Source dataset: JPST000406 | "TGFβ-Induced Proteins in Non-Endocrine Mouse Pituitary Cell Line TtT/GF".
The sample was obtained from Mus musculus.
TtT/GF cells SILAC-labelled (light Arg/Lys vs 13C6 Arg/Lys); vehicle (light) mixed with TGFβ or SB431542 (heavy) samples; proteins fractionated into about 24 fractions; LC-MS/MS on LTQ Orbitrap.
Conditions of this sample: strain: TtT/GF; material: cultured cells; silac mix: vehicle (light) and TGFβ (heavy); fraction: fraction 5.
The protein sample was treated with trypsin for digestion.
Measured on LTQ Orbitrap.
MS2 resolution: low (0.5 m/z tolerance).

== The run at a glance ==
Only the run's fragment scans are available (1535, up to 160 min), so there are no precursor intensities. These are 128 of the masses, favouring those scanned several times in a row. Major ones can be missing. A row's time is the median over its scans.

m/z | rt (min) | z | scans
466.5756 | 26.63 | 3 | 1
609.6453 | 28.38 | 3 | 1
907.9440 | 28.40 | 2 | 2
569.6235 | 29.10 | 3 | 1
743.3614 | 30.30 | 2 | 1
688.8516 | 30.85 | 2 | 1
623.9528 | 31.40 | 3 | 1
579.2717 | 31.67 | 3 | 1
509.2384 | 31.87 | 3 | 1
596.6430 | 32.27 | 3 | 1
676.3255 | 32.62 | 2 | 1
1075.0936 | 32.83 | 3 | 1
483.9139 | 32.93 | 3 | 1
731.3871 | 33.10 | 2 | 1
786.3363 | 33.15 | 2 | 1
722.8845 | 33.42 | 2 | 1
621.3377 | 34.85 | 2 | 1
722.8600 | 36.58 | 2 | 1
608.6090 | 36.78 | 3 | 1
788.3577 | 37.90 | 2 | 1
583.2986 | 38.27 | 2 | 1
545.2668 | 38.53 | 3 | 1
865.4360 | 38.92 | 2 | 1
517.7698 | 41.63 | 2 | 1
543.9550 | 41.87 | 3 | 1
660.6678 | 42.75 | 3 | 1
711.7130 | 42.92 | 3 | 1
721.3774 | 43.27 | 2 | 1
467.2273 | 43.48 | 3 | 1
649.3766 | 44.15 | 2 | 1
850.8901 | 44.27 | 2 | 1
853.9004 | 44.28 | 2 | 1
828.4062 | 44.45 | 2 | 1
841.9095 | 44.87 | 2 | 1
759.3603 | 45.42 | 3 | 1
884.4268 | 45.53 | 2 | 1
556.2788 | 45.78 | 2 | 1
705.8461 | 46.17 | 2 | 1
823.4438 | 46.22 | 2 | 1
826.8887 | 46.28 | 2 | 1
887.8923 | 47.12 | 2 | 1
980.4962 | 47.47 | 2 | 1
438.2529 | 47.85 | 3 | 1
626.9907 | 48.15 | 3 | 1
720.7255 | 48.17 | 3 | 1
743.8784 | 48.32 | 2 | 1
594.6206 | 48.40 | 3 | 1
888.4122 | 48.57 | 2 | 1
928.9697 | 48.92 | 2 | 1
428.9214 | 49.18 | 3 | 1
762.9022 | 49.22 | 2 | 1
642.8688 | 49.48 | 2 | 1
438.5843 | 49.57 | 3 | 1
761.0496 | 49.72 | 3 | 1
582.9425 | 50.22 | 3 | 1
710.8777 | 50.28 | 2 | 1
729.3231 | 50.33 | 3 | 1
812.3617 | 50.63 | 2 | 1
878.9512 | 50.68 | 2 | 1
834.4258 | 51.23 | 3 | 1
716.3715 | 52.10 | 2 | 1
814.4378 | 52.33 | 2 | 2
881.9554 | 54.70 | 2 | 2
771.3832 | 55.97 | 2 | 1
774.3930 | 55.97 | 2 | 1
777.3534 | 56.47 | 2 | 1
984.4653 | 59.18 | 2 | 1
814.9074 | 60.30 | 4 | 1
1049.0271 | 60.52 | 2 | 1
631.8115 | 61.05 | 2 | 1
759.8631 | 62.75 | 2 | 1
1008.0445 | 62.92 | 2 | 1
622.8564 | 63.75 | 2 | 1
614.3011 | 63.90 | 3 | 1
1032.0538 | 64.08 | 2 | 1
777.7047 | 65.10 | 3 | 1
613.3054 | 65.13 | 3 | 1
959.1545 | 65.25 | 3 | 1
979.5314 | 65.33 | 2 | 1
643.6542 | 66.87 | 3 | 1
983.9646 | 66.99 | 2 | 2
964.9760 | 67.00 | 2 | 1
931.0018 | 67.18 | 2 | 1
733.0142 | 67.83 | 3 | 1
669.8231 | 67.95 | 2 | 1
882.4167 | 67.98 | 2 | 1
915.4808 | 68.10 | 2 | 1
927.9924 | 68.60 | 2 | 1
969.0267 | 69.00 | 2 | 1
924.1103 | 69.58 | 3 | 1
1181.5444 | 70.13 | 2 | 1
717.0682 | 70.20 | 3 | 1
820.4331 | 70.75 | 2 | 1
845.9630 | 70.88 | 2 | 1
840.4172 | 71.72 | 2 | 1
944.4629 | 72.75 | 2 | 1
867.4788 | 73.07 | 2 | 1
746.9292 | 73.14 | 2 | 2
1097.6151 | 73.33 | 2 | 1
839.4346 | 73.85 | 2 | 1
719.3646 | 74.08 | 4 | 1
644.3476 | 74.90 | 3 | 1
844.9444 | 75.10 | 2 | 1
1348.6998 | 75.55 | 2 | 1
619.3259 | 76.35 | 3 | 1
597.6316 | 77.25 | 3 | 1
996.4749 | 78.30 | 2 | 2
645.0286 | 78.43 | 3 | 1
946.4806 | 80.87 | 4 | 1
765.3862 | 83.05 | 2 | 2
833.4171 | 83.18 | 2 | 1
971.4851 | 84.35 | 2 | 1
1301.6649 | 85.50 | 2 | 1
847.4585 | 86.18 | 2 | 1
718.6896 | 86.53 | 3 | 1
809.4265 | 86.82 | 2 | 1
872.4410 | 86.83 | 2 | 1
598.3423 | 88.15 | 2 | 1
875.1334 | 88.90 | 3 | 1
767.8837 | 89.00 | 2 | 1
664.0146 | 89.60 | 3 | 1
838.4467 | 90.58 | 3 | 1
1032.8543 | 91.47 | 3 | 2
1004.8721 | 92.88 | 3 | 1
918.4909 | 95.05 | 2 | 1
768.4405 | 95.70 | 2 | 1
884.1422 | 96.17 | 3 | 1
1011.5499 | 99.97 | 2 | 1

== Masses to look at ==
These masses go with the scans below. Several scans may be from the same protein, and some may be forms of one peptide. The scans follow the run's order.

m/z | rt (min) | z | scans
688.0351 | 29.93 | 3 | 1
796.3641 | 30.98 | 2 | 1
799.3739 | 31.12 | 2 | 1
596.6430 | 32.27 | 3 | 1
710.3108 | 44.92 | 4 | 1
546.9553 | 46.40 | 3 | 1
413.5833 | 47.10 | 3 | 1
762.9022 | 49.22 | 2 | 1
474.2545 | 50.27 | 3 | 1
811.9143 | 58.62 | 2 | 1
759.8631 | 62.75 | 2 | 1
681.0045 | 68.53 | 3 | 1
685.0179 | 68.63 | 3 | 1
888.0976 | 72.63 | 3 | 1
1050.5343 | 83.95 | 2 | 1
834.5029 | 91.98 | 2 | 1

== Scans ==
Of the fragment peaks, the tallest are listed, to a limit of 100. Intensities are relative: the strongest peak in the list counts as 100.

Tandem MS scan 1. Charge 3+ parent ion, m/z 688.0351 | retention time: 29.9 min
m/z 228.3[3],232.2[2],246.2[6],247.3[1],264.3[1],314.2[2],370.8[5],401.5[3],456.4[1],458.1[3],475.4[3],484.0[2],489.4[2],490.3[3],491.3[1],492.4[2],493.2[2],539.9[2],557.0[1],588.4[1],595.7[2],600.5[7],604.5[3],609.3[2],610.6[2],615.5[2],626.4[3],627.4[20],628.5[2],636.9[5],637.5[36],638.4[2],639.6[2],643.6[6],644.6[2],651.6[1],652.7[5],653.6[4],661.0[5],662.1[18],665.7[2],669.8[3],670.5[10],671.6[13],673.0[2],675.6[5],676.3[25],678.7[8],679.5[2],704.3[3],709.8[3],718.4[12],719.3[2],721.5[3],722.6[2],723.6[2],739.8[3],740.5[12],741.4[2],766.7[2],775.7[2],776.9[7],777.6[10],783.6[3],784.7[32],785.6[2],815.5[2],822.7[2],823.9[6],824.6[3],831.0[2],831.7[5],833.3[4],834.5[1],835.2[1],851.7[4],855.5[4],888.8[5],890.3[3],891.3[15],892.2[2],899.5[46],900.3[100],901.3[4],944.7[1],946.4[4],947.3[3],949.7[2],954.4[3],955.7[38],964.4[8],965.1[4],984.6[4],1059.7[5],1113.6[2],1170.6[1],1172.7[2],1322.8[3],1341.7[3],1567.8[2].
First choice: K[Label:13C(6)]EPK[Label:13C(6)]PEPMEEDLPENK[Label:13C(6)]K[Label:13C(6)] - 99%
Protein: Stress-induced-phosphoprotein 1 (Stip1, Q60864)
Fragment matches: y15++ = 900.3; b16++ = 955.7; b16+++ = 637.5; y13++ = 784.7; y5 = 627.4; b11++ = 662.1; y15-H2O++ or y15-NH3++ = 891.3; y11++ = 671.6; b12++ = 718.4; y6 = 740.5; y16++ = 964.4; b2-H2O = 246.2; b14++ = 831.7; y6++ = 370.8; y14++ = 851.7; y7 = 855.5; y8 = 984.6; b6 = 721.5; b11 = 1322.8; b8++ = 475.4; y11 = 1341.7; y3 = 401.5; b10++ = 604.5; y5 13C = 628.5; y13 = 1567.8; b8 = 949.7; y6 13C = 741.4; y5-H2O = 609.3; b6 13C = 722.6

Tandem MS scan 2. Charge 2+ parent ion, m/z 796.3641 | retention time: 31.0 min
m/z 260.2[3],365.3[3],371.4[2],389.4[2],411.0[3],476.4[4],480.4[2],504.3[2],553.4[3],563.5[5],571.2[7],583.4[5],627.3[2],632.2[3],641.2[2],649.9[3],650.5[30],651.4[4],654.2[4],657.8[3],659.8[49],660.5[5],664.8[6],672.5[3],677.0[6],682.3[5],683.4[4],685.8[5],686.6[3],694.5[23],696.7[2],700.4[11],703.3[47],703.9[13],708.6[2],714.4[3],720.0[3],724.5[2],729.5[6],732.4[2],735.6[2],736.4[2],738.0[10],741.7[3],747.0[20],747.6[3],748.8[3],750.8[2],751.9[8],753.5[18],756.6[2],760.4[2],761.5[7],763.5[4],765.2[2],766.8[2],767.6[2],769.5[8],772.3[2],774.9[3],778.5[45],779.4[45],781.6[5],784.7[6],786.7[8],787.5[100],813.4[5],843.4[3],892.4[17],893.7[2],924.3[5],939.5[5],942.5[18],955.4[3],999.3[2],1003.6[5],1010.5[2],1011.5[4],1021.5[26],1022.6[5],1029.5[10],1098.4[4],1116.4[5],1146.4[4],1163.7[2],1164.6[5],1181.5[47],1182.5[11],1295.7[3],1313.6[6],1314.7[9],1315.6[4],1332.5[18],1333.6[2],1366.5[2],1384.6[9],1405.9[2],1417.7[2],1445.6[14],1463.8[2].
First choice: VSSHC[Carbamidomethyl]ELESSSELK - 99%
Protein: Protein ITPRID2 (Itprid2, Q922B9)
Fragment matches: precursor-H2O++ = 787.5; y11++ = 659.8; y10 = 1181.5; y12++ = 703.3; y7 = 779.4; y6 = 650.5; y9 = 1021.5; y12-H2O++ = 694.5; y13++ = 747.0; b8 = 942.5; b12 = 1332.5; y8 = 892.4; b13 = 1445.6; y10 13C = 1182.5; b6 = 700.4; b9 = 1029.5; y13-H2O++ = 738.0; b12-H2O = 1314.7; y7-H2O = 761.5; b5 = 571.2; b7 = 813.4; b10 = 1116.4; b8-H2O = 924.3; b6-H2O = 682.3; y9 13C = 1022.6; y10-NH3 = 1164.6; b10-H2O = 1098.4; b12-H2O 13C = 1315.6; y6 13C = 651.4; y4 = 476.4; y2 = 260.2; b12 13C = 1333.6; y3 = 389.4

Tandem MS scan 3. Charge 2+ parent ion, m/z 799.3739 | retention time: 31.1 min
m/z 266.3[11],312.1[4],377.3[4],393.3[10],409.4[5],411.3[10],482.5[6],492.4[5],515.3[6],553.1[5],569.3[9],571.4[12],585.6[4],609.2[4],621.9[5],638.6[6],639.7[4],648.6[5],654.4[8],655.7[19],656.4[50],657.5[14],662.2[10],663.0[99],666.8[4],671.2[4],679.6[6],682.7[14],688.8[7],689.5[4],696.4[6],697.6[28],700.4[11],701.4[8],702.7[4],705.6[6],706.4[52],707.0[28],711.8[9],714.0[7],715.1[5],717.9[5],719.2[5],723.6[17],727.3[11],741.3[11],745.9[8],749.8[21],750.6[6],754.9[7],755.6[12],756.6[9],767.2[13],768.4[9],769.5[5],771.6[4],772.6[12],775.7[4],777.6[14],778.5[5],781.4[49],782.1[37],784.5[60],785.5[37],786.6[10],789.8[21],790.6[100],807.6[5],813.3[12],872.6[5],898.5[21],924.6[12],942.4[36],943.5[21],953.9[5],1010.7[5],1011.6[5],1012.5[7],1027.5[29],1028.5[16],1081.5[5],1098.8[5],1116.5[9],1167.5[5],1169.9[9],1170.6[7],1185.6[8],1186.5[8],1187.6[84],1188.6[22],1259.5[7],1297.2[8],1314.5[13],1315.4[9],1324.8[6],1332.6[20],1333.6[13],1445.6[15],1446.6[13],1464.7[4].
Compared with scan 2, the neutral mass is about 6.02 Da heavier. The peaks in common include that scan's b6, b7, b8, b10, b12 and b13. Moved by the same mass: scan 2's y2 to 266.3, y6 to 656.4, y8 to 898.5, y9 to 1027.5, y10 to 1187.6.
First choice: VSSHC[Carbamidomethyl]ELESSSELK[Label:13C(6)] - 99%
Protein: Protein ITPRID2 (Itprid2, Q922B9)
Fragment matches: precursor-H2O++ = 790.6; y11++ = 663.0; y10 = 1187.6; y12++ = 706.4; y6 = 656.4; b8 = 942.4; y9 = 1027.5; y10 13C = 1188.6; y8 = 898.5; y13++ = 749.8; b8 13C = 943.5; b12 = 1332.6; y9 13C = 1028.5; b13 = 1445.6; y6 13C = 657.5; b12-H2O = 1314.5; b13 13C = 1446.6; b12 13C = 1333.6; b7 = 813.3; b6 = 700.4; y2 = 266.3; b4 = 411.3; b4-H2O or y7++ = 393.3; b12-H2O 13C = 1315.4; y5 = 569.3; b10 = 1116.5; b11-H2O = 1185.6; y10-NH3 = 1170.6; y11 = 1324.8; b9-H2O = 1011.6; y3-H2O = 377.3

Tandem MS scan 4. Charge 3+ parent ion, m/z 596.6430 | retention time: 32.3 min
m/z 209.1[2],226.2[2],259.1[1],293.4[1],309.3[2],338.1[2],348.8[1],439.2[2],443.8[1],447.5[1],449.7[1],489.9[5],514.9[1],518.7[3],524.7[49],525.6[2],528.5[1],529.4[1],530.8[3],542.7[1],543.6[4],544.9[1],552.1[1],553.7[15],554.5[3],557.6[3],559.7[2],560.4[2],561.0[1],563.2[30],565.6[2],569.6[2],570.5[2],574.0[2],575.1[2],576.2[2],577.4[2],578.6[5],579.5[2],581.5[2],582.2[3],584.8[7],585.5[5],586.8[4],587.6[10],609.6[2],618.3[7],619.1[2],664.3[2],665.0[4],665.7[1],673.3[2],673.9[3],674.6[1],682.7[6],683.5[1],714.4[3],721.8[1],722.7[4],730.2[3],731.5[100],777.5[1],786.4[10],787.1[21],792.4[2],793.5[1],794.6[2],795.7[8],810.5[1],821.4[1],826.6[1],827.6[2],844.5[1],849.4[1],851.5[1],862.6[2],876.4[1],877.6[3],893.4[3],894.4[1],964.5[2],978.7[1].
First choice: TPQPEEGATYEGIQK[Label:13C(6)]K[Label:13C(6)] - 99%
Protein: Mitochondrial 10-formyltetrahydrofolate dehydrogenase (Aldh1l2, Q8K009)
Fragment matches: y13++ = 731.5; y15+++ = 563.2; b5 = 553.7; y14++ = 795.7; b6 = 682.7; y5 = 585.5; y8++ = 489.9; b5 13C = 554.5; b3-H2O = 309.3

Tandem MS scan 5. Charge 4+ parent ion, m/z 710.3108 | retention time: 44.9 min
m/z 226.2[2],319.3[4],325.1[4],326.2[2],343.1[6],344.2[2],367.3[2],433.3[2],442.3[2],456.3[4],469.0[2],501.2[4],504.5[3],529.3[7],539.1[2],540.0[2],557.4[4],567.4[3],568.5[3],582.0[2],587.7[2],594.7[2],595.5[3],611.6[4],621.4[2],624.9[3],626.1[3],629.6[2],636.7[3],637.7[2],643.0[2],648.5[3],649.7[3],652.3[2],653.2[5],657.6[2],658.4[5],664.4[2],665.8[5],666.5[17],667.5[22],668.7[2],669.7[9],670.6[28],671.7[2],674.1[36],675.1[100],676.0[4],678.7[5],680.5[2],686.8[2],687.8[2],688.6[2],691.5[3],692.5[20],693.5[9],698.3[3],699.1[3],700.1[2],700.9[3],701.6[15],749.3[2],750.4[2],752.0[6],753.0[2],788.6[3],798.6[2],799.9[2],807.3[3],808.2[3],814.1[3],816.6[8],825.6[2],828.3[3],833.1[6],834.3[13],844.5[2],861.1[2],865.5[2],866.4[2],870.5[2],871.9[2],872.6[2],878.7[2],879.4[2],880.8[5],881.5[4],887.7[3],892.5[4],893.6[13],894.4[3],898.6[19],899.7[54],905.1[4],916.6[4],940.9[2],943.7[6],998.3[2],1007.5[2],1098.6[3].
First choice: AAPVHTGEEDAEETPHHWWTDTC[Carbamidomethyl]R[Label:13C(6)] - 99%
Protein: Processing of 1, ribonuclease P/MRP family, (S. cerevisiae) (Pop1, Q8K205)
Fragment matches: y22+++ = 899.7; y10-H2O++ or y16+++ = 692.5; y10++ = 701.6; y20+++ = 834.3; y22-H2O+++ = 893.6; y5 = 658.4; b9 = 892.5; y3 = 442.3

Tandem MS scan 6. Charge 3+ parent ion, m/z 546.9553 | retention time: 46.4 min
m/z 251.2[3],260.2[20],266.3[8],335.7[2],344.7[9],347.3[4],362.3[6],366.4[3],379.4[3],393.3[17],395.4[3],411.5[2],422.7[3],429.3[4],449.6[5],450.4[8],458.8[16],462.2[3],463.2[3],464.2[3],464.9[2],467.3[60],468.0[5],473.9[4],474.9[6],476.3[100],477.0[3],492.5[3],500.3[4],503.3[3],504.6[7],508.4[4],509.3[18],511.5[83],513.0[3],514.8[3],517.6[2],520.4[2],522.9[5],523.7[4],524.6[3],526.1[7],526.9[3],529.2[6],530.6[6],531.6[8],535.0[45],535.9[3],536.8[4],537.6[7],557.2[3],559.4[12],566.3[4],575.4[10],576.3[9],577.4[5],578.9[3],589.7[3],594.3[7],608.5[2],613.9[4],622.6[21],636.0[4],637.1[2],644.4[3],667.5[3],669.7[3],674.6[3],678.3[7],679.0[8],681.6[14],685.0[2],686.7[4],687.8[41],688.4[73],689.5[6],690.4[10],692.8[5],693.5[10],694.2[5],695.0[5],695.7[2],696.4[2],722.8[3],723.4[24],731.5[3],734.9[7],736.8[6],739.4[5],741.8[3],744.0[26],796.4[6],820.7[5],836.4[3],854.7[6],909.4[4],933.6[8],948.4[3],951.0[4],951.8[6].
First choice: R[Label:13C(6)]PSPDEPMTNLELK[Label:13C(6)] - 99%
Protein: Cysteine and histidine-rich domain-containing protein 1 (Chordc1, Q9D1P4)
Fragment matches: y8++ = 476.3; b6 = 688.4; y8-H2O++ = 467.3; b12++ = 687.8; b13++ = 744.0; y6 = 723.4; y5 = 622.6; b2 = 260.2; b9++ = 509.3; b7++ = 393.3; b8++ = 458.8; y12-H2O++ = 681.6; b5 = 559.4; y12++ = 690.4; b6++ = 344.7; y2 = 266.3; b6 13C = 689.5; y4 = 508.4; b3 = 347.3; y3 = 395.4

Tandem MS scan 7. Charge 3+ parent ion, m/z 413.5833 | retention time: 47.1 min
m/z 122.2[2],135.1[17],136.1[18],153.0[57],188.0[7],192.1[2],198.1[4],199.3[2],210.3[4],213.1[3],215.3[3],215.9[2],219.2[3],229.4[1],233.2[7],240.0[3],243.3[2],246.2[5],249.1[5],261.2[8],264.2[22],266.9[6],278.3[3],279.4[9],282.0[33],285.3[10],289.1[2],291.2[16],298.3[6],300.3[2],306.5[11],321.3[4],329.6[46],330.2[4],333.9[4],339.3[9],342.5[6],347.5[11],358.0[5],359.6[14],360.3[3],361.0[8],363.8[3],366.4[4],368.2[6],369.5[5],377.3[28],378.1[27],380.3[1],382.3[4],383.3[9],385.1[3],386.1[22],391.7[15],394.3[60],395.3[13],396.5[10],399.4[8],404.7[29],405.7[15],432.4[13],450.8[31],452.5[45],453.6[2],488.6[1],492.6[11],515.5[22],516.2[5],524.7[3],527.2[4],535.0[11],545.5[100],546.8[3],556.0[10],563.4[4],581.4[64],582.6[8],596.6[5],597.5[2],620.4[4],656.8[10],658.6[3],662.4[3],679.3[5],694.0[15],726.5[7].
First choice: K[Label:13C(6)]EPALLELEGK[Label:13C(6)] - 99%
Protein: Adenylyl cyclase-associated protein 1 (Cap1, P40124)
Fragment matches: b5 = 545.5; y5 = 581.4; b7++ = 394.3; y1 = 153.0; b6++ = 329.6; y4 = 452.5; b8++ = 450.8; y7++ = 404.7; b2 = 264.2; b9++ = 515.5; y1-NH3 = 136.1; y1-H2O = 135.1; y5++ = 291.2; b4 = 432.4; b10-H2O++ = 535.0; y3 = 339.3; y5 13C = 582.6; b2-H2O = 246.2; y2 = 210.3; b6 = 658.6; y4 13C = 453.6

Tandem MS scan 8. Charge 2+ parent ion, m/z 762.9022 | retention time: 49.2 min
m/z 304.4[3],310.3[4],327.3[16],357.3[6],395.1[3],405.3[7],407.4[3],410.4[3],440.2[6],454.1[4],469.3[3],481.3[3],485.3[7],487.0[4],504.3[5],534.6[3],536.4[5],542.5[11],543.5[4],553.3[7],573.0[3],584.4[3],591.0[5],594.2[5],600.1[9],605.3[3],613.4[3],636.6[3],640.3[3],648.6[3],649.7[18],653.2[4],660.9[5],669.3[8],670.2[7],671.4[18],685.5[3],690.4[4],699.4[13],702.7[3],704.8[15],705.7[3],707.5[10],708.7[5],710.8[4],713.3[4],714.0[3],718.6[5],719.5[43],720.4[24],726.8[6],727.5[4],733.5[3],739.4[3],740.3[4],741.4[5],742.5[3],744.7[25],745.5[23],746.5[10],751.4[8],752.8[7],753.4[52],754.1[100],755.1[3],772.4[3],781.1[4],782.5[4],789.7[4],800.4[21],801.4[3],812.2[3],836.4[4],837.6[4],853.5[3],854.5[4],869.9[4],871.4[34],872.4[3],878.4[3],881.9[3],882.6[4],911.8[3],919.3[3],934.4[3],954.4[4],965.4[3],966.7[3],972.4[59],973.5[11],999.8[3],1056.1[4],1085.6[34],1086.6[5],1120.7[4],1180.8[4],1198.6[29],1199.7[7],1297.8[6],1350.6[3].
First choice: NLVLLTAEEHTER - 99%
Protein: Interferon alpha/beta receptor 1 (Ifnar1, P33896)
Fragment matches: precursor-H2O++ = 754.1; y8 = 972.4; y7 = 871.4; y9 = 1085.6; y10 = 1198.6; y6 = 800.4; y5 = 671.4; y11++ = 649.7; b3 = 327.3; y8 13C = 973.5; y4 = 542.5; b7-H2O = 707.5; y10++ = 600.1; y3 = 405.3; y10 13C = 1199.7; b5 = 553.3; y11 = 1297.8; b4 = 440.2; b5-NH3 = 536.4; b7-H2O 13C = 708.7; y9 13C = 1086.6; b10 = 1120.7; b8-NH3 = 837.6; b3-NH3 = 310.3; y8-H2O = 954.4; y6 13C = 801.4; y7 13C = 872.4; y7-H2O = 853.5; y2 = 304.4

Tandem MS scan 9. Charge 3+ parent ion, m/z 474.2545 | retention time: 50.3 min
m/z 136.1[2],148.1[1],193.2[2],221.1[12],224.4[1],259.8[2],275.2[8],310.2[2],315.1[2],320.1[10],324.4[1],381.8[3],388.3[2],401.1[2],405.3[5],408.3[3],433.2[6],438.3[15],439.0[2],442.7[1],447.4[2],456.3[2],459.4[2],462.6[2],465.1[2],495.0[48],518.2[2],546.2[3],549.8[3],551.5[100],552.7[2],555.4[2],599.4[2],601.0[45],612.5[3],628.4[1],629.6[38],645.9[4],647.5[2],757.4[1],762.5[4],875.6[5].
First choice: YGVIILDEAHER[Label:13C(6)] - 99%
Protein: ATP-dependent RNA helicase DHX15 (Dhx15, O35286)
Fragment matches: y9++ = 551.5; y8++ = 495.0; y10++ = 601.0; y11++ = 629.6; y7++ = 438.3; b2 = 221.1; b3 = 320.1; b4 = 433.2; a4 = 405.3; y7 = 875.6; y6 = 762.5; y6++ = 381.8; y3 = 447.4; y5 = 647.5; y10+++ = 401.1; a2 = 193.2; y4++ = 259.8

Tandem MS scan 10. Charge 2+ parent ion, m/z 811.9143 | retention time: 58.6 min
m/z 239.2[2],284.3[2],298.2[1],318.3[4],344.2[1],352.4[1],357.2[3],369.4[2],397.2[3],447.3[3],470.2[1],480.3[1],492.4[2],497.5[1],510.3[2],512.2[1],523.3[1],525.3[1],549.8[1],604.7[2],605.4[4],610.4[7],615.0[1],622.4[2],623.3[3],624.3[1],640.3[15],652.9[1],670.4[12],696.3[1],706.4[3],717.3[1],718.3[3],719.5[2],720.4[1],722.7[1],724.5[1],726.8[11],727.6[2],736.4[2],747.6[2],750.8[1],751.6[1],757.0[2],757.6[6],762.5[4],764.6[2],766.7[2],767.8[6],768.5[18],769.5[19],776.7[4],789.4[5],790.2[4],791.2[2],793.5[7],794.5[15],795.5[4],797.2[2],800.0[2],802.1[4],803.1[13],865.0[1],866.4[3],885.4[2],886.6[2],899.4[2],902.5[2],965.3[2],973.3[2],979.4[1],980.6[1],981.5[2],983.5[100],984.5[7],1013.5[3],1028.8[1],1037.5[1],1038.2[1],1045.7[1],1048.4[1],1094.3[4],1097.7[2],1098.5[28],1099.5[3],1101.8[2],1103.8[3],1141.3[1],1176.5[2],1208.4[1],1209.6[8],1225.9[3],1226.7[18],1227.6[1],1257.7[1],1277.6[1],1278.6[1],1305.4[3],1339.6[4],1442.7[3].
First choice: VALLQDPEFYEHR[Label:13C(6)] - 99%
Protein: Bifunctional 3'-phosphoadenosine 5'-phosphosulfate synthase 2 (Papss2, O88428)
Fragment matches: y7 = 983.5; y8 = 1098.5; y9 = 1226.7; b6 = 640.3; precursor-H2O++ = 803.1; y10++ = 670.4; y11++ = 726.8; y9-NH3 = 1209.6; y4 = 610.4; y7 13C = 984.5; y5 = 757.6; y10 = 1339.6; y2 = 318.3; y12++ = 762.5; y8 13C = 1099.5; y3 = 447.3; b9 = 1013.5; b12 = 1442.7; b6-NH3 = 623.3; b4 = 397.2; b8 = 866.4; b6-H2O = 622.4; y9 13C = 1227.6; b6-NH3 13C = 624.3

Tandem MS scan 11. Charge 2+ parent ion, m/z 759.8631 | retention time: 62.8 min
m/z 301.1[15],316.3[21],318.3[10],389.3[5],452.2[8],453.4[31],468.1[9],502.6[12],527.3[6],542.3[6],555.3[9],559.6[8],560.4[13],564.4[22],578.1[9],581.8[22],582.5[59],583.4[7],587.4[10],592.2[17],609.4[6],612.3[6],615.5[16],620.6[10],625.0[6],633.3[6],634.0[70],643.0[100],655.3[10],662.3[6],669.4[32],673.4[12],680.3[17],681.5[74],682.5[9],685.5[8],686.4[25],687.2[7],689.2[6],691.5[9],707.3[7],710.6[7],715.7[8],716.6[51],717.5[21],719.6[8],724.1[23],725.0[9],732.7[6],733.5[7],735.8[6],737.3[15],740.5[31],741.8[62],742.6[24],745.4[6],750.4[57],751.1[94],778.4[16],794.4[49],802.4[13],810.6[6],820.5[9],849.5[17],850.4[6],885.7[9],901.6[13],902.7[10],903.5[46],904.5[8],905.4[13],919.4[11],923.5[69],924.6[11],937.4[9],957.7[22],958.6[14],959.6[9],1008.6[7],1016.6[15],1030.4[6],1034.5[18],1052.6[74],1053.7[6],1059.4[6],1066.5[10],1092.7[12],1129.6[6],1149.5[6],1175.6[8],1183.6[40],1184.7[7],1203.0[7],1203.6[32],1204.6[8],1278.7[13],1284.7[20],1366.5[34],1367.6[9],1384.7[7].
First choice: FSTMEELVEHYK[Label:13C(6)] - 99%
Protein: SH2/SH3 adapter protein Nck1 (Nck1, Q99M51)
Fragment matches: y10++ = 643.0; precursor-H2O++ = 751.1; y5 = 681.5; y8 = 1052.6; y7 = 923.5; y4 = 582.5; y6 = 794.4; y9 = 1183.6; b11 = 1366.5; b10 = 1203.6; y3 = 453.4; y11++ = 686.4; y4-H2O = 564.4; y2 = 316.3; y10 = 1284.7; y8-H2O = 1034.5; y9++ = 592.2; y7-H2O = 905.4; y7 13C = 924.6; b8-H2O = 919.4; b9 = 1066.5; b3-H2O = 318.3; b5-H2O = 578.1; b8 = 937.4; b7-H2O = 820.5; y5 13C = 682.5; b11 13C = 1367.6; b10 13C = 1204.6; a10 = 1175.6; b6-H2O = 707.3; y4 13C = 583.4; y9 13C = 1184.7; y8 13C = 1053.7

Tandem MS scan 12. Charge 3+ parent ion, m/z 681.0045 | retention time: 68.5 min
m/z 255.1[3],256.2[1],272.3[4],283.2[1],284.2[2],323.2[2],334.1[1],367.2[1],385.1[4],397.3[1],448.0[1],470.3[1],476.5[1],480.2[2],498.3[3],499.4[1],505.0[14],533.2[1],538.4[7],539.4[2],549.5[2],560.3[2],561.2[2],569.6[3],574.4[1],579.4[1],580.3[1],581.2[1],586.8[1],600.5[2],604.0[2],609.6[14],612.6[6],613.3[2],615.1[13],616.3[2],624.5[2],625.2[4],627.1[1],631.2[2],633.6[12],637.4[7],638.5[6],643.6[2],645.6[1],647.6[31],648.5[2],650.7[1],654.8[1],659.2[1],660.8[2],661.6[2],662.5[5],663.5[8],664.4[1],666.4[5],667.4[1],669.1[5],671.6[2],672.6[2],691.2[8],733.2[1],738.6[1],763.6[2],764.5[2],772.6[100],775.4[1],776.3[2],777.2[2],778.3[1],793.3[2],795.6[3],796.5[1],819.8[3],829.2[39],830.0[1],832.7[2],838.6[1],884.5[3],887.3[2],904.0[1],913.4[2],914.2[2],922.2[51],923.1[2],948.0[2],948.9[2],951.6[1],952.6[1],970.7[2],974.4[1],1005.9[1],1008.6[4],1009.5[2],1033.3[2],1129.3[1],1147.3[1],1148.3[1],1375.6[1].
First choice: TPWLYDQEGGVEKPFFK - 99%
Protein: Pericentriolar material 1 protein (Pcm1, Q9R0L6)
Fragment matches: y13++ = 772.6; y15++ = 922.2; y14++ = 829.2; y16+++ = 647.6; y9++ = 505.0; y15+++ or b11-H2O++ = 615.1; y11++ = 633.6; y12++ = 691.2; y4 = 538.4; y5 = 666.4; b3 = 385.1; y9 = 1008.6; b4 = 498.3; y10++ = 569.6; y6 = 795.6; b6 = 776.3; y4 13C = 539.4; y9 13C = 1009.5; y6 13C = 796.5; y5 13C = 667.4; b4 13C = 499.4

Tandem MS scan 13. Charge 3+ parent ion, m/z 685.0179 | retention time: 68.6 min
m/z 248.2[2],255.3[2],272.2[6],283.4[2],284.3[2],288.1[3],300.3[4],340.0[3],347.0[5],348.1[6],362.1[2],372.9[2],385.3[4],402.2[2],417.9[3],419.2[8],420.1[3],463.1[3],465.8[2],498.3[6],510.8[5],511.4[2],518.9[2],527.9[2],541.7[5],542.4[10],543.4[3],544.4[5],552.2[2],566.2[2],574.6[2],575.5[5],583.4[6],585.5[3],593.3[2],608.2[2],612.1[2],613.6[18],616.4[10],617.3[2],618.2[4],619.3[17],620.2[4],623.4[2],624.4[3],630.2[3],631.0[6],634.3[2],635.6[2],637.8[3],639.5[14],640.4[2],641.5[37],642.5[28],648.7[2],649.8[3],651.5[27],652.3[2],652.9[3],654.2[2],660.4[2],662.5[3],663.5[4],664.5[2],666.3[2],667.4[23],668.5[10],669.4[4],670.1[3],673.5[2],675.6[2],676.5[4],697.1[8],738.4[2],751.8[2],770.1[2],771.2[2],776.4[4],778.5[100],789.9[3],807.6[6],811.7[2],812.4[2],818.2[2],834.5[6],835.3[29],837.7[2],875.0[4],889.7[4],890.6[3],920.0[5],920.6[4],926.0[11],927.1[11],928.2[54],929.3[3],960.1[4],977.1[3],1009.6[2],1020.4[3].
Compared with scan 12, the neutral mass is about 12.04 Da heavier. Recurring here: scan 12's b3, b4 and b6. Moved by the same mass, divided by the ion's charge: scan 12's y6 to 807.6, y11++ to 639.5, y13++ to 778.5, y14++ to 835.3, y15++ to 928.2.
First choice: TPWLYDQEGGVEK[Label:13C(6)]PFFK[Label:13C(6)] - 99%
Protein: Pericentriolar material 1 protein (Pcm1, Q9R0L6)
Fragment matches: y13++ = 778.5; y15++ = 928.2; y14++ = 835.3; y16+++ = 651.5; y15+++ = 619.3; y11++ = 639.5; y6 = 807.6; b4 = 498.3; y4 = 544.4; b3 = 385.3; y2 = 300.3; b6 = 776.4

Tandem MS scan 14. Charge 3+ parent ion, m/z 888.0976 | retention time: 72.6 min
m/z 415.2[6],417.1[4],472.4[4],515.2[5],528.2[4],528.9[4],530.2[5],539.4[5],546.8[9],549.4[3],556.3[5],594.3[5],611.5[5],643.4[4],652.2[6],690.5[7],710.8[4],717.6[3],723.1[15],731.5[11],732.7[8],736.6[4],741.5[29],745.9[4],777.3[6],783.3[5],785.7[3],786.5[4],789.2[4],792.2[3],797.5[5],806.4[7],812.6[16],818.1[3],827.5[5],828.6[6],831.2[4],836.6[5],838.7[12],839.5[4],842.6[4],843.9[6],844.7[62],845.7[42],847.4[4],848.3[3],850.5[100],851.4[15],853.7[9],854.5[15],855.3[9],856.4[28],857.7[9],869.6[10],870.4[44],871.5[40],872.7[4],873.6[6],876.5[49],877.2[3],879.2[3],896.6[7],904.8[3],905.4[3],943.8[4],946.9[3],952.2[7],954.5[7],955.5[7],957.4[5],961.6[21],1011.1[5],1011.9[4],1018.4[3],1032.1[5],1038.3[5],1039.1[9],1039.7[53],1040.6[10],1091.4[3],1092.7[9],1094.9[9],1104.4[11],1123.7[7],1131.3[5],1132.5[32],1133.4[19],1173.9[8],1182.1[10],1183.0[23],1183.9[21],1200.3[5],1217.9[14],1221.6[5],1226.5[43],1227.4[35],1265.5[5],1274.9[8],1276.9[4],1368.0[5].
First choice: LPSTGEGTQFYLFEHVDNAQQFK[Label:13C(6)] - 99%
Protein: Heme oxygenase 2 (Hmox2, O70252)
Fragment matches: y22+++ = 850.5; y17++ = 1039.7; y21++ = 1226.5; y19++ = 1132.5; y6 or y12++ = 741.5; y7 = 856.4; y20++ = 1183.0; b17++ = 961.6; b15++ or b9-NH3 = 854.5; y18++ = 1104.4; b21++ = 1182.1; y9 = 1092.7; y9++ = 546.8; y8 = 955.5; y14++ = 896.6; y16++ = 1011.1; y10 = 1221.6; y4 = 556.3

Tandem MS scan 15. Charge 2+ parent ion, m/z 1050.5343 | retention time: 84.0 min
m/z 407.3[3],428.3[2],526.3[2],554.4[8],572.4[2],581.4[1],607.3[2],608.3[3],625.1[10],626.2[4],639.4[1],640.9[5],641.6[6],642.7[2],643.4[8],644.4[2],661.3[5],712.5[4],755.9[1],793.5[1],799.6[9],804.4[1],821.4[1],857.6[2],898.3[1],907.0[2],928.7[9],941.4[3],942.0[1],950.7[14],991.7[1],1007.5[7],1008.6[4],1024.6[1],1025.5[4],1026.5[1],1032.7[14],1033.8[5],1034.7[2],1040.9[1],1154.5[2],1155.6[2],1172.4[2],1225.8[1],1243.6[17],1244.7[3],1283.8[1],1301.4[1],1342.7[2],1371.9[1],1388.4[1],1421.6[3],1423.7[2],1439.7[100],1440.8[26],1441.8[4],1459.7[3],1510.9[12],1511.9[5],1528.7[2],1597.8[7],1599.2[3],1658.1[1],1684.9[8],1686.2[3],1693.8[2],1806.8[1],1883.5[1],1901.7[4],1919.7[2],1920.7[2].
First choice: TVSQSSAPVWEESASFLIR[Label:13C(6)] - 99%
Protein: Extended synaptotagmin-1 (Esyt1, Q3U7R1)
Fragment matches: y12 = 1439.7; y12 13C = 1440.8; y10 = 1243.6; y17++ = 950.7; y13 = 1510.9; y7 = 799.6; y8 = 928.7; b7-H2O = 643.4; y4 = 554.4; y15 = 1684.9; y14 = 1597.8; y5 = 641.6; y13 13C = 1511.9; b7 = 661.3; y6 = 712.5; b10-H2O = 1025.5; y10 13C = 1244.7; b14 = 1459.7; y3 = 407.3; b9 = 857.6; b11-H2O = 1154.5; y5 13C = 642.7; y16++ = 907.0; b16 = 1693.8

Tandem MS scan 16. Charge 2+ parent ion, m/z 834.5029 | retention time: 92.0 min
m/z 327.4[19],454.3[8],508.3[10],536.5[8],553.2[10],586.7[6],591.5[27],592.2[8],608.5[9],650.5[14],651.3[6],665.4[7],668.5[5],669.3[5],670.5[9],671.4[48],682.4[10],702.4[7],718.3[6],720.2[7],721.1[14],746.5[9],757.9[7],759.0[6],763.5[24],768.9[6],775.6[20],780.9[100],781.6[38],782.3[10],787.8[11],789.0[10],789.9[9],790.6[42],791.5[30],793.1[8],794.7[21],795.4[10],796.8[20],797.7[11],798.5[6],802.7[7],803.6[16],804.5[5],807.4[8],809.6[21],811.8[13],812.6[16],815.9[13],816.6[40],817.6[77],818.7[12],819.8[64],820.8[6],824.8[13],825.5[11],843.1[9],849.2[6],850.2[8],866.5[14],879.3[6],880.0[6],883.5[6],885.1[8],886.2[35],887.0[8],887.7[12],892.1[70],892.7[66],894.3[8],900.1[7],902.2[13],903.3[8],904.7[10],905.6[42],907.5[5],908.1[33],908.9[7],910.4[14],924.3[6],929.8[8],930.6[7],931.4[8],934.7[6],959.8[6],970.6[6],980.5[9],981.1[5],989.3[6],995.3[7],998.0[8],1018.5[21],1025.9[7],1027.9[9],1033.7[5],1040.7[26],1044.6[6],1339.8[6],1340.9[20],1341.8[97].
First choice: NLVPLLLAPENLVEK[Label:13C(6)] - 30%
Protein: Atlastin-2 (Atl2, Q6PA06), if the peptide is right
Fragment matches: y12 = 1341.8; y12++ = 671.4; y8 = 905.6; b8-H2O = 816.6; b7 = 763.5; y9 = 1018.5; b6 = 650.5; y13++ = 721.1; y5 = 608.5; b7-NH3 = 746.5; b6 13C = 651.3

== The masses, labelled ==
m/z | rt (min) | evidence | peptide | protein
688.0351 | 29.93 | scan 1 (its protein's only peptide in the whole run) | K[Label:13C(6)]EPK[Label:13C(6)]PEPMEEDLPENK[Label:13C(6)]K[Label:13C(6)] | Stip1 (rests on one peptide)
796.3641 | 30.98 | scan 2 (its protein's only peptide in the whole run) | VSSHC[Carbamidomethyl]ELESSSELK | Itprid2 (rests on one peptide)
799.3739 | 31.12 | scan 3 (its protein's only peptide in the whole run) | VSSHC[Carbamidomethyl]ELESSSELK[Label:13C(6)] | Itprid2 (rests on one peptide)
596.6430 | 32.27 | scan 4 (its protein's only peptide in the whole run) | TPQPEEGATYEGIQK[Label:13C(6)]K[Label:13C(6)] | Aldh1l2 (rests on one peptide)
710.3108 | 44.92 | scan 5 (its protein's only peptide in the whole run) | AAPVHTGEEDAEETPHHWWTDTC[Carbamidomethyl]R[Label:13C(6)] | Pop1 (rests on one peptide)
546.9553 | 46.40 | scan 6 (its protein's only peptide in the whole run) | R[Label:13C(6)]PSPDEPMTNLELK[Label:13C(6)] | Chordc1 (rests on one peptide)
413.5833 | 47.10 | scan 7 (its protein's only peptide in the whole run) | K[Label:13C(6)]EPALLELEGK[Label:13C(6)] | Cap1 (rests on one peptide)
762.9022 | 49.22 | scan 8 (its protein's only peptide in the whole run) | NLVLLTAEEHTER | Ifnar1 (rests on one peptide)
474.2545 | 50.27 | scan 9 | YGVIILDEAHER[Label:13C(6)] | Dhx15
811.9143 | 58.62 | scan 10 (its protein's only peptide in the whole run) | VALLQDPEFYEHR[Label:13C(6)] | Papss2 (rests on one peptide)
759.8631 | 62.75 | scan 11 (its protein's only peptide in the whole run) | FSTMEELVEHYK[Label:13C(6)] | Nck1 (rests on one peptide)
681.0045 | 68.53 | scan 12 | TPWLYDQEGGVEKPFFK | Pcm1
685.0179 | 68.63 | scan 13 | TPWLYDQEGGVEK[Label:13C(6)]PFFK[Label:13C(6)] | Pcm1
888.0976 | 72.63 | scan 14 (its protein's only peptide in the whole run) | LPSTGEGTQFYLFEHVDNAQQFK[Label:13C(6)] | Hmox2 (rests on one peptide)
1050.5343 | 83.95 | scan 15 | TVSQSSAPVWEESASFLIR[Label:13C(6)] | Esyt1
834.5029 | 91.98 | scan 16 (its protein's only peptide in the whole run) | NLVPLLLAPENLVEK[Label:13C(6)] (only a guess) | Atl2, if the peptide is right (rests on one peptide)